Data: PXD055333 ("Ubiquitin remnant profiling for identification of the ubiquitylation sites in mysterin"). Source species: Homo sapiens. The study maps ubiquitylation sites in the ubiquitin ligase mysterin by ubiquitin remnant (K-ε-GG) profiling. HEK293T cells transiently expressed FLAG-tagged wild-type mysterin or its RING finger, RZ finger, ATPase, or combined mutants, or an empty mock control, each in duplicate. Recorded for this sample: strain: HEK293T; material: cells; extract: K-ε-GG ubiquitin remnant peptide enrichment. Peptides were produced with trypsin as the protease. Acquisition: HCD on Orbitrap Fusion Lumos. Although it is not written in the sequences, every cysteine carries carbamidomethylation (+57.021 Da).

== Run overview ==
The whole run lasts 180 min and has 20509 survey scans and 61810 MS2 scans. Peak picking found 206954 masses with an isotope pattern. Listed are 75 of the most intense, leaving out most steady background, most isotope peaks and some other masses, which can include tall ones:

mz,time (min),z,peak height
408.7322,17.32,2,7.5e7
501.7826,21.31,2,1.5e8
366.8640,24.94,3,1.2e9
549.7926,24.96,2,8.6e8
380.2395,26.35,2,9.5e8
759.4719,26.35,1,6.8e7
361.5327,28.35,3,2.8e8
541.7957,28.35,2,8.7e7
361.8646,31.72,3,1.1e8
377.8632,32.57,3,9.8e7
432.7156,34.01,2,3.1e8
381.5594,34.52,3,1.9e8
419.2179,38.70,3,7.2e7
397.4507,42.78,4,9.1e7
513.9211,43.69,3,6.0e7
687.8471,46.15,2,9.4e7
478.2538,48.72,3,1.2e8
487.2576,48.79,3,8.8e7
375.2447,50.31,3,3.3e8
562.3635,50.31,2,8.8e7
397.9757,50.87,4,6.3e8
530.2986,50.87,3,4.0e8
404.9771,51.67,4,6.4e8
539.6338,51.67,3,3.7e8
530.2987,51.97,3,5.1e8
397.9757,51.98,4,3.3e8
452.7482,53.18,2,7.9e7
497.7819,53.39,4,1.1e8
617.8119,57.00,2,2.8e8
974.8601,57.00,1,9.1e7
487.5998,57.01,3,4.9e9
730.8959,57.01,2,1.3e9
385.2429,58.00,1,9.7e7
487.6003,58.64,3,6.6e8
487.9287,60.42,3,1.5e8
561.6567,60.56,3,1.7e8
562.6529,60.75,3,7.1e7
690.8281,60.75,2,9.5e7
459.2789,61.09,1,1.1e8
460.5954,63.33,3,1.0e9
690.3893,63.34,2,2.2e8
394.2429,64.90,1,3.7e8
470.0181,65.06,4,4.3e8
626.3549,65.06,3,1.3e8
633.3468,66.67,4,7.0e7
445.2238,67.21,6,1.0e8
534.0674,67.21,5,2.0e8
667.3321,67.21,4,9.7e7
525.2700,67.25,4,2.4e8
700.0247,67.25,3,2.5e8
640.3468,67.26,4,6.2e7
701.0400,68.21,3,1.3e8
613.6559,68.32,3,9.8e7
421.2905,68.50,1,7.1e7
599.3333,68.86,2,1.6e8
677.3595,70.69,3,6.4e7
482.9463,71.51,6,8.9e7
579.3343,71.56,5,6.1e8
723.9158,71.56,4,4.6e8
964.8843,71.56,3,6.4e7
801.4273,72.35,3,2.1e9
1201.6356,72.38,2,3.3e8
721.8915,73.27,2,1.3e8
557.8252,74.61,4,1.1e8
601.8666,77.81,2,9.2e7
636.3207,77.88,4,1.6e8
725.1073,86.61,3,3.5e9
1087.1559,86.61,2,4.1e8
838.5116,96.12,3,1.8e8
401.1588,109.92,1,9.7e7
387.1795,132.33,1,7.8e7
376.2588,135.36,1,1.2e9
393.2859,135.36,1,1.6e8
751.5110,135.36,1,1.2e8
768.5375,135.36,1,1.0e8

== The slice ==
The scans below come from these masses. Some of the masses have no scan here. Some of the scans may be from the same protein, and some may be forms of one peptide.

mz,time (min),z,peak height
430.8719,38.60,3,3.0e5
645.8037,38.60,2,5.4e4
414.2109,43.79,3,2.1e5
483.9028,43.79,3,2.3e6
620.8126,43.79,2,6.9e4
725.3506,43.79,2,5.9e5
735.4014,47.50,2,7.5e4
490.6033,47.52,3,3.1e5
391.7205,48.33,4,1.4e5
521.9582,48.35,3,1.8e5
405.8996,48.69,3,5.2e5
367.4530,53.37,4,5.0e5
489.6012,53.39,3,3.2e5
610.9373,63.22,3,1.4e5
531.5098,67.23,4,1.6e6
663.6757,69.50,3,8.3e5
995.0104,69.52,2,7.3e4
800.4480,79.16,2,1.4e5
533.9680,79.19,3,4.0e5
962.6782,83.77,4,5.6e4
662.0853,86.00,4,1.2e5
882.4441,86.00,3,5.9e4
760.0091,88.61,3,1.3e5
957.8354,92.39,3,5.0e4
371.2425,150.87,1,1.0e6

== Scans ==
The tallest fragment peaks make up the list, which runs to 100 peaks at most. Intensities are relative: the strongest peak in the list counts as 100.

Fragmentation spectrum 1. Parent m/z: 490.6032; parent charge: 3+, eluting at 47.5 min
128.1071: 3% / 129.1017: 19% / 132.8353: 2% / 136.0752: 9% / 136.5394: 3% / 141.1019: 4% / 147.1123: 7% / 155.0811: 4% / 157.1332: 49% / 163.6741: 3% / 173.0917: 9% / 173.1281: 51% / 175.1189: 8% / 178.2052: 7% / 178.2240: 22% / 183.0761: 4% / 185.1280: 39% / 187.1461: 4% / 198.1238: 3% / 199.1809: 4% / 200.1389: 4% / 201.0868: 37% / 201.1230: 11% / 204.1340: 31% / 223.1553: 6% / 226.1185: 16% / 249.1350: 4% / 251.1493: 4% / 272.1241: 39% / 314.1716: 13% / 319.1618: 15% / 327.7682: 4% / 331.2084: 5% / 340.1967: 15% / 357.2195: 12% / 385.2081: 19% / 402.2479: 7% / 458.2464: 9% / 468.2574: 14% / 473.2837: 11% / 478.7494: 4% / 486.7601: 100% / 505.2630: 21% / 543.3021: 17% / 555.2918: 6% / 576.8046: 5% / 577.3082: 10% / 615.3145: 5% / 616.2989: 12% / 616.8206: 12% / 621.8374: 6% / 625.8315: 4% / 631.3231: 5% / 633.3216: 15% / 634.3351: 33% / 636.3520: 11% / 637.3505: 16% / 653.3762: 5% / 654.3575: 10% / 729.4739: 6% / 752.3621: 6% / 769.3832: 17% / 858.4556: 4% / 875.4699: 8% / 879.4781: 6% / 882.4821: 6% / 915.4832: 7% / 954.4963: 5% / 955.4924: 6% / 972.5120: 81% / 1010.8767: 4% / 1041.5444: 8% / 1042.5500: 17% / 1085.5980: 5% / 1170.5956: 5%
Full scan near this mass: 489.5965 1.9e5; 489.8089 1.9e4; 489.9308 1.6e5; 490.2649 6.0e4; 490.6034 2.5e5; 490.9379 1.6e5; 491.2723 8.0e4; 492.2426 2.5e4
Fragment assignments: [(147.1123, "y1"), (204.1340, "y2"), (319.1618, "y3"), (505.2630, "y5"), (633.3216, "y6"), (972.5120, "y8"), (486.7601, "y8++"), (1085.5980, "y9"), (543.3021, "y9++"), (185.1280, "b2"), (314.1716, "b3"), (385.2081, "b4"), (129.1017, "y1-H2O"), (615.3145, "y6-H2O"), (616.2989, "y6-NH3"), (954.4963, "y8-H2O"), (955.4924, "y8-NH3"), (634.3351, "y11-H2O++"), (157.1332, "a2"), (173.0917, "internal AE-CO"), (183.0761, "internal AE-H2O"), (201.0868, "internal AE"), (272.1241, "internal AEA"), (340.1967, "internal PK(+114.04)"), (468.2574, "internal PK(+114.04)Q"), (555.2918, "internal PK(+114.04)QS"), (654.3575, "internal PK(+114.04)QSV"), (769.3832, "internal PK(+114.04)QSVD")]
Proposed sequence: LAEALPK(+114.04)QSVDGK [near certain]
Protein: Transcription factor BTF3 (BTF3, P20290)

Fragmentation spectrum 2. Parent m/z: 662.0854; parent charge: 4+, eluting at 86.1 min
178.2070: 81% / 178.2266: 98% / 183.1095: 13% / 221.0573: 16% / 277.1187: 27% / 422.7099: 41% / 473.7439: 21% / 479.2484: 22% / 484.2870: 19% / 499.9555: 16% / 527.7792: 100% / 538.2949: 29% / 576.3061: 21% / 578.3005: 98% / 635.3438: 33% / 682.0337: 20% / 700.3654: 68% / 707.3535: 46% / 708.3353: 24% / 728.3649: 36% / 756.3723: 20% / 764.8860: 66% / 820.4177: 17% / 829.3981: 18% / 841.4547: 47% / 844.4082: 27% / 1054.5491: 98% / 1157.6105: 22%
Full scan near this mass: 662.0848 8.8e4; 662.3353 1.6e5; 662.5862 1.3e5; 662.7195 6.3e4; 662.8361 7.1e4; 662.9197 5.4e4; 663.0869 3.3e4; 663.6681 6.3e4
Fragment assignments: [(576.3061, "y5"), (707.3535, "y6"), (844.4082, "y7"), (422.7099, "y7++"), (479.2484, "y8++"), (1054.5491, "y9"), (527.7792, "y9++"), (578.3005, "y10++"), (700.3654, "y12++"), (764.8860, "y13++"), (829.3981, "y14++"), (728.3649, "b7"), (841.4547, "b8"), (756.3723, "y13-NH3++"), (277.1187, "internal FE"), (484.2870, "internal K(+114.04)GAI")]
Proposed sequence: GSNVK(+114.04)GAIFEEMLTPLHMSQSVR [near certain]
Protein: BTB/POZ domain-containing protein KCTD9 (KCTD9, Q7L273)

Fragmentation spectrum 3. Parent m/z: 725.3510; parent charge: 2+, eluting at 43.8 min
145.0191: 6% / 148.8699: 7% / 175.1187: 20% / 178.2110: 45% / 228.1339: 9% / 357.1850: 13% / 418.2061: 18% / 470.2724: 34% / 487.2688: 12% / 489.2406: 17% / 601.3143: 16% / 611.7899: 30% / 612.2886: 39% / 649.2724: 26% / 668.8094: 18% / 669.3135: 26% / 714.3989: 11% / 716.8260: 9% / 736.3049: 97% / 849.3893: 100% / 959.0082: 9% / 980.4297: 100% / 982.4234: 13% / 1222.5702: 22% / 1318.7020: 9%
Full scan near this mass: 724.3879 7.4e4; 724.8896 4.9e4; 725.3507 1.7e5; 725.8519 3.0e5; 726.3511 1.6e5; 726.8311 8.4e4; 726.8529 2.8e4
Fragment assignments: [(175.1187, "y1"), (418.2061, "y4"), (489.2406, "y5"), (649.2724, "y6"), (736.3049, "y7"), (849.3893, "y8"), (980.4297, "y9"), (1222.5702, "y10"), (611.7899, "y10++"), (668.8094, "y11++"), (228.1339, "b2"), (470.2724, "b3"), (601.3143, "b4"), (714.3989, "b5"), (487.2688, "internal K(+114.04)ML"), (612.2886, "y10++ iso1"), (669.3135, "y11++ iso1")]
Proposed sequence: INK(+114.04)MLSCAGADR [near certain]
Protein: Large ribosomal subunit protein uL16 (RPL10, P27635) (or a close relative)

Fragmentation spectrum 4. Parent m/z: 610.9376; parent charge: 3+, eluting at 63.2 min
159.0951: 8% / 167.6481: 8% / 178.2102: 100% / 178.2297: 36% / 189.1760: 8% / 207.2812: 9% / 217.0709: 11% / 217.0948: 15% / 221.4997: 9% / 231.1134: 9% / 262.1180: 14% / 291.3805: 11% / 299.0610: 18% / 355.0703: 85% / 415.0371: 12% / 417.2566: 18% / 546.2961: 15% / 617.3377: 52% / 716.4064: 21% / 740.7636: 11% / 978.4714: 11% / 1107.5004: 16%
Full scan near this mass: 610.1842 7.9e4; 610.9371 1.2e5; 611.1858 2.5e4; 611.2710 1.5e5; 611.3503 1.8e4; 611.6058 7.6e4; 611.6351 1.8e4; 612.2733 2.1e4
Fragment assignments: [(417.2566, "y2"), (546.2961, "y3"), (617.3377, "y4"), (716.4064, "y5"), (978.4714, "y7"), (1107.5004, "y8"), (262.1180, "b2")]
Proposed sequence: FNADEFEDM(+15.99)VAEK(+114.04)R [near certain]
Protein: Large ribosomal subunit protein uL16 (RPL10, P27635)

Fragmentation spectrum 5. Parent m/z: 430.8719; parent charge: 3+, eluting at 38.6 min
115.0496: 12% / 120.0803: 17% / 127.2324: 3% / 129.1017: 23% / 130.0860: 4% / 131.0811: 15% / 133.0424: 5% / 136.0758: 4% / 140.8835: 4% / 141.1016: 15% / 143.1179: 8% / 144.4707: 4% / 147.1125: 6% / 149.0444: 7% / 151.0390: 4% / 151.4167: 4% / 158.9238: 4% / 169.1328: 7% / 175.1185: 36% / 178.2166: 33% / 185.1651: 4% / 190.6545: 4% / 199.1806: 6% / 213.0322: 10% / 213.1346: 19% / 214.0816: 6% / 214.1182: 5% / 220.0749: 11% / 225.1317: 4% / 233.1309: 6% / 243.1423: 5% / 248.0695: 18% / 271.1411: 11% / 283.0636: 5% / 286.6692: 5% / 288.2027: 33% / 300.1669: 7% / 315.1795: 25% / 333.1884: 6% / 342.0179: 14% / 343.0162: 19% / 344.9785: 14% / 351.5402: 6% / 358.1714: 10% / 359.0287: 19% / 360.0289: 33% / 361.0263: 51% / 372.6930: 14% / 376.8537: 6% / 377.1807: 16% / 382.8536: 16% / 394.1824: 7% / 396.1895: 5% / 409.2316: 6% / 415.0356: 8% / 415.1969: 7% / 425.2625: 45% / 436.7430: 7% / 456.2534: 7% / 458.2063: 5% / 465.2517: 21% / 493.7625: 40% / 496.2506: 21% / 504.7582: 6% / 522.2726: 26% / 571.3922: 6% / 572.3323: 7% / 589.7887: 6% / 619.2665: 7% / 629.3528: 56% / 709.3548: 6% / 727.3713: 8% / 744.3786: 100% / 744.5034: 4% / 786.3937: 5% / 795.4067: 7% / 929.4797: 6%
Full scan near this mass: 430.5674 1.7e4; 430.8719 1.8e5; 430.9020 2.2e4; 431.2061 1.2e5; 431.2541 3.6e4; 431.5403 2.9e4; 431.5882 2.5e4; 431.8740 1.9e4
Fragment assignments: [(175.1185, "y1"), (288.2027, "y2"), (425.2625, "y3"), (213.1346, "y3++"), (572.3323, "y4"), (286.6692, "y4++"), (629.3528, "y5"), (315.1795, "y5++"), (744.3786, "y6"), (372.6930, "y6++"), (493.7625, "y7++"), (522.2726, "y8++"), (248.0695, "b2"), (220.0749, "a2"), (300.1669, "internal GK(+114.04)"), (358.1714, "internal K(+114.04)D"), (415.1969, "internal GK(+114.04)D"), (120.0803, "imm(F)"), (133.0424, "imm(C(cam))")]
Proposed sequence: SCGK(+114.04)DGFHIR [near certain]
Protein: Large ribosomal subunit protein uL16 (RPL10, P27635)

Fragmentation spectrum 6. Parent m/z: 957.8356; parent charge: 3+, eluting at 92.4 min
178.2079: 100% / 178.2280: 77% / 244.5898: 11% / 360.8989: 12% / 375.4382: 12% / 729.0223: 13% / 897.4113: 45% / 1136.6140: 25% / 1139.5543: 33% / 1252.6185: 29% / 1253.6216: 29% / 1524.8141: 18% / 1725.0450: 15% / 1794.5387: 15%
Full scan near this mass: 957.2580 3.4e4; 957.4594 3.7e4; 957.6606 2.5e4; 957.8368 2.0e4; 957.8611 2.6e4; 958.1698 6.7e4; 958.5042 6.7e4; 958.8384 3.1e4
Fragment assignments: [(897.4113, "y8"), (1139.5543, "y9"), (1252.6185, "y10"), (1136.6140, "b10"), (1253.6216, "y10 iso1")]
Proposed sequence: DIKPQNLLVDPDTAVLK(+114.04)LCDFGSAK [toss-up]
Protein: Glycogen synthase kinase-3 alpha (GSK3A, P49840), if the peptide is right

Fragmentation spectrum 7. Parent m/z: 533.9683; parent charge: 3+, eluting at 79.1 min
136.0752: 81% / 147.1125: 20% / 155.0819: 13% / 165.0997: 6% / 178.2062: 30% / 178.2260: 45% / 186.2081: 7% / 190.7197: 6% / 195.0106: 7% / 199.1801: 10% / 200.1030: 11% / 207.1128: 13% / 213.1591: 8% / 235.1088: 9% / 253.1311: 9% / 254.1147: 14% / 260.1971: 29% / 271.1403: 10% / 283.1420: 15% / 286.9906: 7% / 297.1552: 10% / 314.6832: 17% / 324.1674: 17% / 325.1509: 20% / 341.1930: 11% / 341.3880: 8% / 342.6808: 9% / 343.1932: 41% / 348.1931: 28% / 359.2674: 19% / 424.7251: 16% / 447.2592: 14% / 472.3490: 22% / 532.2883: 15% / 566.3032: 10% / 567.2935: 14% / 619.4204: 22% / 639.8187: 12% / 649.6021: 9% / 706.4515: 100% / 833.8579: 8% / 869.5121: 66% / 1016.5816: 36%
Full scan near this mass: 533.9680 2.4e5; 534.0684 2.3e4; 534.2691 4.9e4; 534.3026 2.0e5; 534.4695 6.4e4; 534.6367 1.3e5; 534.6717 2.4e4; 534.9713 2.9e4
Fragment assignments: [(147.1125, "y1"), (260.1971, "y2"), (359.2674, "y3"), (472.3490, "y4"), (619.4204, "y5"), (706.4515, "y6"), (869.5121, "y7"), (1016.5816, "y8"), (200.1030, "b2"), (271.1403, "b3"), (253.1311, "b3-H2O"), (254.1147, "b3-NH3"), (324.1674, "b4-H2O"), (325.1509, "b4-NH3"), (566.3032, "b5-H2O"), (567.2935, "b5-NH3"), (207.1128, "internal SF-CO"), (213.1591, "internal LV"), (235.1088, "internal SF"), (348.1931, "internal SFL"), (447.2592, "internal SFLV"), (532.2883, "internal AAK(+114.04)F"), (136.0752, "imm(Y)")]
Proposed sequence: QAAAK(+114.04)FYSFLVLK [near certain]
Protein: Double-strand-break repair protein rad21 homolog (RAD21, O60216) (or a close relative)

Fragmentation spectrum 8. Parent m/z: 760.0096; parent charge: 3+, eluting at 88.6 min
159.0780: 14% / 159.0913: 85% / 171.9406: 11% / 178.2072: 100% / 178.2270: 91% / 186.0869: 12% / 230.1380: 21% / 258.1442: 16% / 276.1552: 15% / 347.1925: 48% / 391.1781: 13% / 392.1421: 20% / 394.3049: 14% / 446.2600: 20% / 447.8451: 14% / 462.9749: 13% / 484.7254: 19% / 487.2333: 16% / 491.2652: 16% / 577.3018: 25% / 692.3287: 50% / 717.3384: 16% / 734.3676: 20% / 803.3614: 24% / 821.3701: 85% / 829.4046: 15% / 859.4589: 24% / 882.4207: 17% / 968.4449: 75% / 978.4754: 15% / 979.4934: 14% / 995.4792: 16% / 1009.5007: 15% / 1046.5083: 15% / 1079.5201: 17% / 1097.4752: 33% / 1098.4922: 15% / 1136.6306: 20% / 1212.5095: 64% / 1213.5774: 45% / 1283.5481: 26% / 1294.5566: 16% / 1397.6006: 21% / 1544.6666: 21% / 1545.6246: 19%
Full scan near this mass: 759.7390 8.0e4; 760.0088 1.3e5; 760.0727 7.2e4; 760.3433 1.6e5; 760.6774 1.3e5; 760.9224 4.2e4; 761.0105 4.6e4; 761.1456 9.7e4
Fragment assignments: [(276.1552, "y2"), (347.1925, "y3"), (446.2600, "y4"), (577.3018, "y5"), (692.3287, "y6"), (821.3701, "y7"), (968.4449, "y8"), (484.7254, "y8++"), (1097.4752, "y9"), (1212.5095, "y10"), (1283.5481, "y11"), (1397.6006, "y12"), (1544.6666, "y13"), (391.1781, "b3"), (734.3676, "b5"), (995.4792, "b7"), (258.1442, "y2-H2O"), (803.3614, "y7-H2O"), (717.3384, "b5-NH3"), (186.0869, "internal NA"), (491.2652, "internal FTK(+114.04)"), (159.0913, "imm(W)")]
Proposed sequence: WGFTK(+114.04)FNADEFEDMVAEK [near certain]
Protein: Large ribosomal subunit protein uL16 (RPL10, P27635)

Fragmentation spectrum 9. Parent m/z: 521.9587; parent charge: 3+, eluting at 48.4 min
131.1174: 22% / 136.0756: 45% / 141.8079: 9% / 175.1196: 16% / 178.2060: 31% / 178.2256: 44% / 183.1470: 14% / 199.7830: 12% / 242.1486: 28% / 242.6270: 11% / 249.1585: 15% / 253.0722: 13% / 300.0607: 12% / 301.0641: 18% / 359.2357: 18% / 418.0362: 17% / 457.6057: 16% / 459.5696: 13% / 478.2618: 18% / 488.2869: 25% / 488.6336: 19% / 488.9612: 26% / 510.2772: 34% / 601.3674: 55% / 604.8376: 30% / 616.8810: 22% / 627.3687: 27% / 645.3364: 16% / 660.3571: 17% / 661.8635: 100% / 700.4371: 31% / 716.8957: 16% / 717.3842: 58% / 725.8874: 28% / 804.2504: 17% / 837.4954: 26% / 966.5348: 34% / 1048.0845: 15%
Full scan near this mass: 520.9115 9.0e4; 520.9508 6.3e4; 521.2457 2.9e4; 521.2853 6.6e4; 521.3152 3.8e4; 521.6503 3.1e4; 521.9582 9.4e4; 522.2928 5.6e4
Fragment assignments: [(175.1196, "y1"), (359.2357, "y3"), (488.2869, "y4"), (601.3674, "y5"), (700.4371, "y6"), (837.4954, "y7"), (966.5348, "y8"), (604.8376, "y9++"), (661.8635, "y10++"), (725.8874, "y11++"), (242.1486, "b2"), (716.8957, "y11-H2O++"), (717.3842, "y11-NH3++")]
Proposed sequence: LQNK(+114.04)EHVIEALR [near certain]
Protein: Large ribosomal subunit protein uL16 (RPL10, P27635)

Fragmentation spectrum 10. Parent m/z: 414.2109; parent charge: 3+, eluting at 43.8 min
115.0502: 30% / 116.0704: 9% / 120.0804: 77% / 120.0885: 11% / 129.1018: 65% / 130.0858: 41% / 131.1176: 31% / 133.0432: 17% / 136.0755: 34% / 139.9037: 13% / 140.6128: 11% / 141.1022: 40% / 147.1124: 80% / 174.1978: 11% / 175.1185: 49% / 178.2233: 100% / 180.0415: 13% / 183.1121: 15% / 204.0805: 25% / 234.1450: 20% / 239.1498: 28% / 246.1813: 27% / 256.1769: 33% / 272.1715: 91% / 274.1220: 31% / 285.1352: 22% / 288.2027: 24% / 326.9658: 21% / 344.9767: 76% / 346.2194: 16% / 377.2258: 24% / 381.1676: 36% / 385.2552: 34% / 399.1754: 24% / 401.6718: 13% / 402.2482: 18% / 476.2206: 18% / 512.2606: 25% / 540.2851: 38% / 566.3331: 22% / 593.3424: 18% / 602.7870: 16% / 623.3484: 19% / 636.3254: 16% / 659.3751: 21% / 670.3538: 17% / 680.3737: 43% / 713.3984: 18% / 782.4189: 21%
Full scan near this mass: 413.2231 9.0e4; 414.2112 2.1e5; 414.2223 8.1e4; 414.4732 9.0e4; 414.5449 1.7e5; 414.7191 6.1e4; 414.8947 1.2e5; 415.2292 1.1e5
Fragment assignments: [(147.1124, "y1"), (246.1813, "y2"), (377.2258, "y3"), (540.2851, "y4"), (782.4189, "y5"), (274.1220, "b2"), (129.1018, "y1-H2O"), (130.0858, "y1-NH3"), (133.0432, "imm(C(cam))"), (136.0755, "imm(Y)")]
Proposed sequence: ICANK(+114.04)YMVK [near certain]
Protein: Large ribosomal subunit protein uL16 (RPL10, P27635) (or a close relative)

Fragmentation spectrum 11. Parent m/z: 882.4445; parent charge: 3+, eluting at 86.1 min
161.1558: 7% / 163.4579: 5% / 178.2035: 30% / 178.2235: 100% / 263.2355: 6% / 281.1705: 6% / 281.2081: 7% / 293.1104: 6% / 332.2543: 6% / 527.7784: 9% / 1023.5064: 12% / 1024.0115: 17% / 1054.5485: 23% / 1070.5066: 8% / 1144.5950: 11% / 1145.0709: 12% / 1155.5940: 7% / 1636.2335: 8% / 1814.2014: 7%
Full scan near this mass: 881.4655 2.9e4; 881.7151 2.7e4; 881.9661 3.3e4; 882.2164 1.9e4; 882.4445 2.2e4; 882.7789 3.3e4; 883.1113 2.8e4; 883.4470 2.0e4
Fragment assignments: [(1054.5485, "y9"), (527.7784, "y9++"), (1155.5940, "y10"), (1023.5064, "y18++"), (1144.5950, "y19++"), (1070.5066, "b19-NH3++"), (1024.0115, "y18++ iso1")]
Proposed sequence: GSNVK(+114.04)GAIFEEMLTPLHMSQSVR [toss-up]
Protein: BTB/POZ domain-containing protein KCTD9 (KCTD9, Q7L273), if the peptide is right

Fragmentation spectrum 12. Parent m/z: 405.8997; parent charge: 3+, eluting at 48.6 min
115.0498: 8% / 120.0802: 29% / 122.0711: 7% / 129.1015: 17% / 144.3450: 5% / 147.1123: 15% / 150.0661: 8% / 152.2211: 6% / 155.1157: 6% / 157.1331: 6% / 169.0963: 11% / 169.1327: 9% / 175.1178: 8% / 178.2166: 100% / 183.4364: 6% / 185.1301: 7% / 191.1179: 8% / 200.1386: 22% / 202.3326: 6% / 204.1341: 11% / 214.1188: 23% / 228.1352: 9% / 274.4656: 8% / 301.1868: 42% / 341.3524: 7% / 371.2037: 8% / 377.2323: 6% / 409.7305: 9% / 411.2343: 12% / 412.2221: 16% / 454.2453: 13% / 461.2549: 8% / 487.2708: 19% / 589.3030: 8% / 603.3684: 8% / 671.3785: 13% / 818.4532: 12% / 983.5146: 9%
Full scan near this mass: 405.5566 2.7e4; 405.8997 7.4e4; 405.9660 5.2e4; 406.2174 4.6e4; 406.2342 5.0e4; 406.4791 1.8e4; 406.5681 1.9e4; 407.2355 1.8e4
Fragment assignments: [(147.1123, "y1"), (204.1341, "y2"), (301.1868, "y3"), (671.3785, "y5"), (818.4532, "y6"), (409.7305, "y6++"), (214.1188, "b2"), (129.1015, "y1-H2O"), (411.2343, "y4-H2O"), (412.2221, "y4-NH3"), (120.0802, "imm(F)")]
Proposed sequence: VNLAFK(+114.04)QPGK [near certain]
Protein: Vacuolar protein sorting-associated protein 26A (VPS26A, O75436)

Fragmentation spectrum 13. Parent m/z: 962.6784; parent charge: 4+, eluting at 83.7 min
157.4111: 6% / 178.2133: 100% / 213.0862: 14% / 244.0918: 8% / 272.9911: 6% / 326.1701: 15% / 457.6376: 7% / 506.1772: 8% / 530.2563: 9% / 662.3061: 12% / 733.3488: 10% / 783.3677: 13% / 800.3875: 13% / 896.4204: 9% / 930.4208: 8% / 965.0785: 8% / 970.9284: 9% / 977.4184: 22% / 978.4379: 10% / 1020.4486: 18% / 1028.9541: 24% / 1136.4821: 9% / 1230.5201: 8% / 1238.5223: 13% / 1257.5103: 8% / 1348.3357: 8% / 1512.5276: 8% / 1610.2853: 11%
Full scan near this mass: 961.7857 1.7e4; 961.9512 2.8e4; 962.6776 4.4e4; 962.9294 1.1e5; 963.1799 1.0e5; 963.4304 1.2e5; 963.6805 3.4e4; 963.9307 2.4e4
Fragment assignments: [(662.3061, "y6"), (733.3488, "y7"), (977.4184, "y9"), (1238.5223, "y11"), (896.4204, "y16++"), (800.3875, "b7"), (1028.9541, "b19++"), (783.3677, "b7-NH3"), (1020.4486, "b19-NH3++"), (326.1701, "internal EVP")]
Proposed sequence: QSVDGK(+114.04)APLATGEDDDDEVPDLVENFDEASKNEAN [toss-up]
Protein: Transcription factor BTF3 (BTF3, P20290), if the peptide is right

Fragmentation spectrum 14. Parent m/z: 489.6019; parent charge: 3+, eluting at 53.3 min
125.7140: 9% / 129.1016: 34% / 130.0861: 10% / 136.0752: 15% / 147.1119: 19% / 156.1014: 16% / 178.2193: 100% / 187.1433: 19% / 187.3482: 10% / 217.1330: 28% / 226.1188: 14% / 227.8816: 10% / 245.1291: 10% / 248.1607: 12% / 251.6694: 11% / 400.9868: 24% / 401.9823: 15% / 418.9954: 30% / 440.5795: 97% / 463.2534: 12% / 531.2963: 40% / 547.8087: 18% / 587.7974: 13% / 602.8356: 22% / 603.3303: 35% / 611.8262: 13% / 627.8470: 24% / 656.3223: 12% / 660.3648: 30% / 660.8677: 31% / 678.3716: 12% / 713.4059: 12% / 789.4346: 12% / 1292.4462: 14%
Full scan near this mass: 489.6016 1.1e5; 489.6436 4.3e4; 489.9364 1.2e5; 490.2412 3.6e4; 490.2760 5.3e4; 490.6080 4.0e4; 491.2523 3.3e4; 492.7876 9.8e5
Fragment assignments: [(147.1119, "y1"), (248.1607, "y2"), (531.2963, "y4"), (547.8087, "y8++"), (660.3648, "y10++"), (440.5795, "y10+++"), (245.1291, "b2"), (129.1016, "y1-H2O"), (130.0861, "y1-NH3"), (602.8356, "y9-H2O++"), (603.3303, "y9-NH3++"), (217.1330, "a2"), (789.4346, "internal PQIK(+114.04)AH"), (660.8677, "y10++ iso1")]
Proposed sequence: FPQIK(+114.04)AHPWTK [near certain]
Protein: Glycogen synthase kinase-3 alpha (GSK3A, P49840) (or a close relative)

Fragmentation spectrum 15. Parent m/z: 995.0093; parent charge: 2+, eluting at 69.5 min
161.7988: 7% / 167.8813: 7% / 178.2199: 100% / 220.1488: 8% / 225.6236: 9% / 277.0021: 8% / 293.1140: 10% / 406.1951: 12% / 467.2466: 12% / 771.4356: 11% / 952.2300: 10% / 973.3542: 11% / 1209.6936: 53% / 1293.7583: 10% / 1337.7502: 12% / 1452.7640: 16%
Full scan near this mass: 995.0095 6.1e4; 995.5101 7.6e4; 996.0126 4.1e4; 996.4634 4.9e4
Fragment assignments: [(771.4356, "y7"), (1209.6936, "y10"), (1337.7502, "y12"), (1452.7640, "y13"), (293.1140, "b2"), (406.1951, "b3")]
Proposed sequence: YEIMDGAPVK(+114.04)GESIPIR [very likely]
Protein: Vacuolar protein sorting-associated protein 26A (VPS26A, O75436)

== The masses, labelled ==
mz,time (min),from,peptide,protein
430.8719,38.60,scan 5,SCGK(+114.04)DGFHIR,RPL10
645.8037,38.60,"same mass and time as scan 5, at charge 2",SCGK(+114.04)DGFHIR,RPL10
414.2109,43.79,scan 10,ICANK(+114.04)YMVK,RPL10 (or a close relative)
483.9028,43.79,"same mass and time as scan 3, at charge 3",INK(+114.04)MLSCAGADR,RPL10 (or a close relative)
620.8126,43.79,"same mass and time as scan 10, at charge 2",ICANK(+114.04)YMVK,RPL10 (or a close relative)
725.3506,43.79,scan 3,INK(+114.04)MLSCAGADR,RPL10 (or a close relative)
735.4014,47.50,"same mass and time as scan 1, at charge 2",LAEALPK(+114.04)QSVDGK,BTF3
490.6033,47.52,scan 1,LAEALPK(+114.04)QSVDGK,BTF3
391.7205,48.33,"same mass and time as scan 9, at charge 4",LQNK(+114.04)EHVIEALR,RPL10
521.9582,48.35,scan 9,LQNK(+114.04)EHVIEALR,RPL10
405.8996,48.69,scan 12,VNLAFK(+114.04)QPGK,VPS26A
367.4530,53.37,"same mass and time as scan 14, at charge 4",FPQIK(+114.04)AHPWTK,GSK3A (or a close relative)
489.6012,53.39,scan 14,FPQIK(+114.04)AHPWTK,GSK3A (or a close relative)
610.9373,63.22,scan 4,FNADEFEDM(+15.99)VAEK(+114.04)R,RPL10
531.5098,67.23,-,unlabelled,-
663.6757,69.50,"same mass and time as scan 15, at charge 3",YEIMDGAPVK(+114.04)GESIPIR,VPS26A
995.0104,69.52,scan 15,YEIMDGAPVK(+114.04)GESIPIR,VPS26A
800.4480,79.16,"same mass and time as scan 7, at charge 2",QAAAK(+114.04)FYSFLVLK,RAD21 (or a close relative)
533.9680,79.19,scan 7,QAAAK(+114.04)FYSFLVLK,RAD21 (or a close relative)
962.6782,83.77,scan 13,QSVDGK(+114.04)APLATGEDDDDEVPDLVENFDEASKNEAN (uncertain),"BTF3, if the peptide is right"
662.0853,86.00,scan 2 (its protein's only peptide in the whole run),GSNVK(+114.04)GAIFEEMLTPLHMSQSVR,KCTD9 (rests on one peptide)
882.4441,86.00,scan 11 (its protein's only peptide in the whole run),GSNVK(+114.04)GAIFEEMLTPLHMSQSVR (uncertain),"KCTD9, if the peptide is right (rests on one peptide)"
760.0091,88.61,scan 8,WGFTK(+114.04)FNADEFEDMVAEK,RPL10
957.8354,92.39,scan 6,DIKPQNLLVDPDTAVLK(+114.04)LCDFGSAK (uncertain),"GSK3A, if the peptide is right"
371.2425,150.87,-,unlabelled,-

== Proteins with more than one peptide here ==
- Scans 3, 4, 5, 8, 9 and 10: 6 peptides of Large ribosomal subunit protein uL16 (RPL10, P27635). These scans cover residues 70-88, 99-110, 142-153 and 171-189 of its 214 residues. 2 of the peptides could also come from a close relative.
- Scans 12 and 15: 2 peptides of Vacuolar protein sorting-associated protein 26A (VPS26A, O75436). These scans cover residues 52-61 and 233-249 of its 327 residues.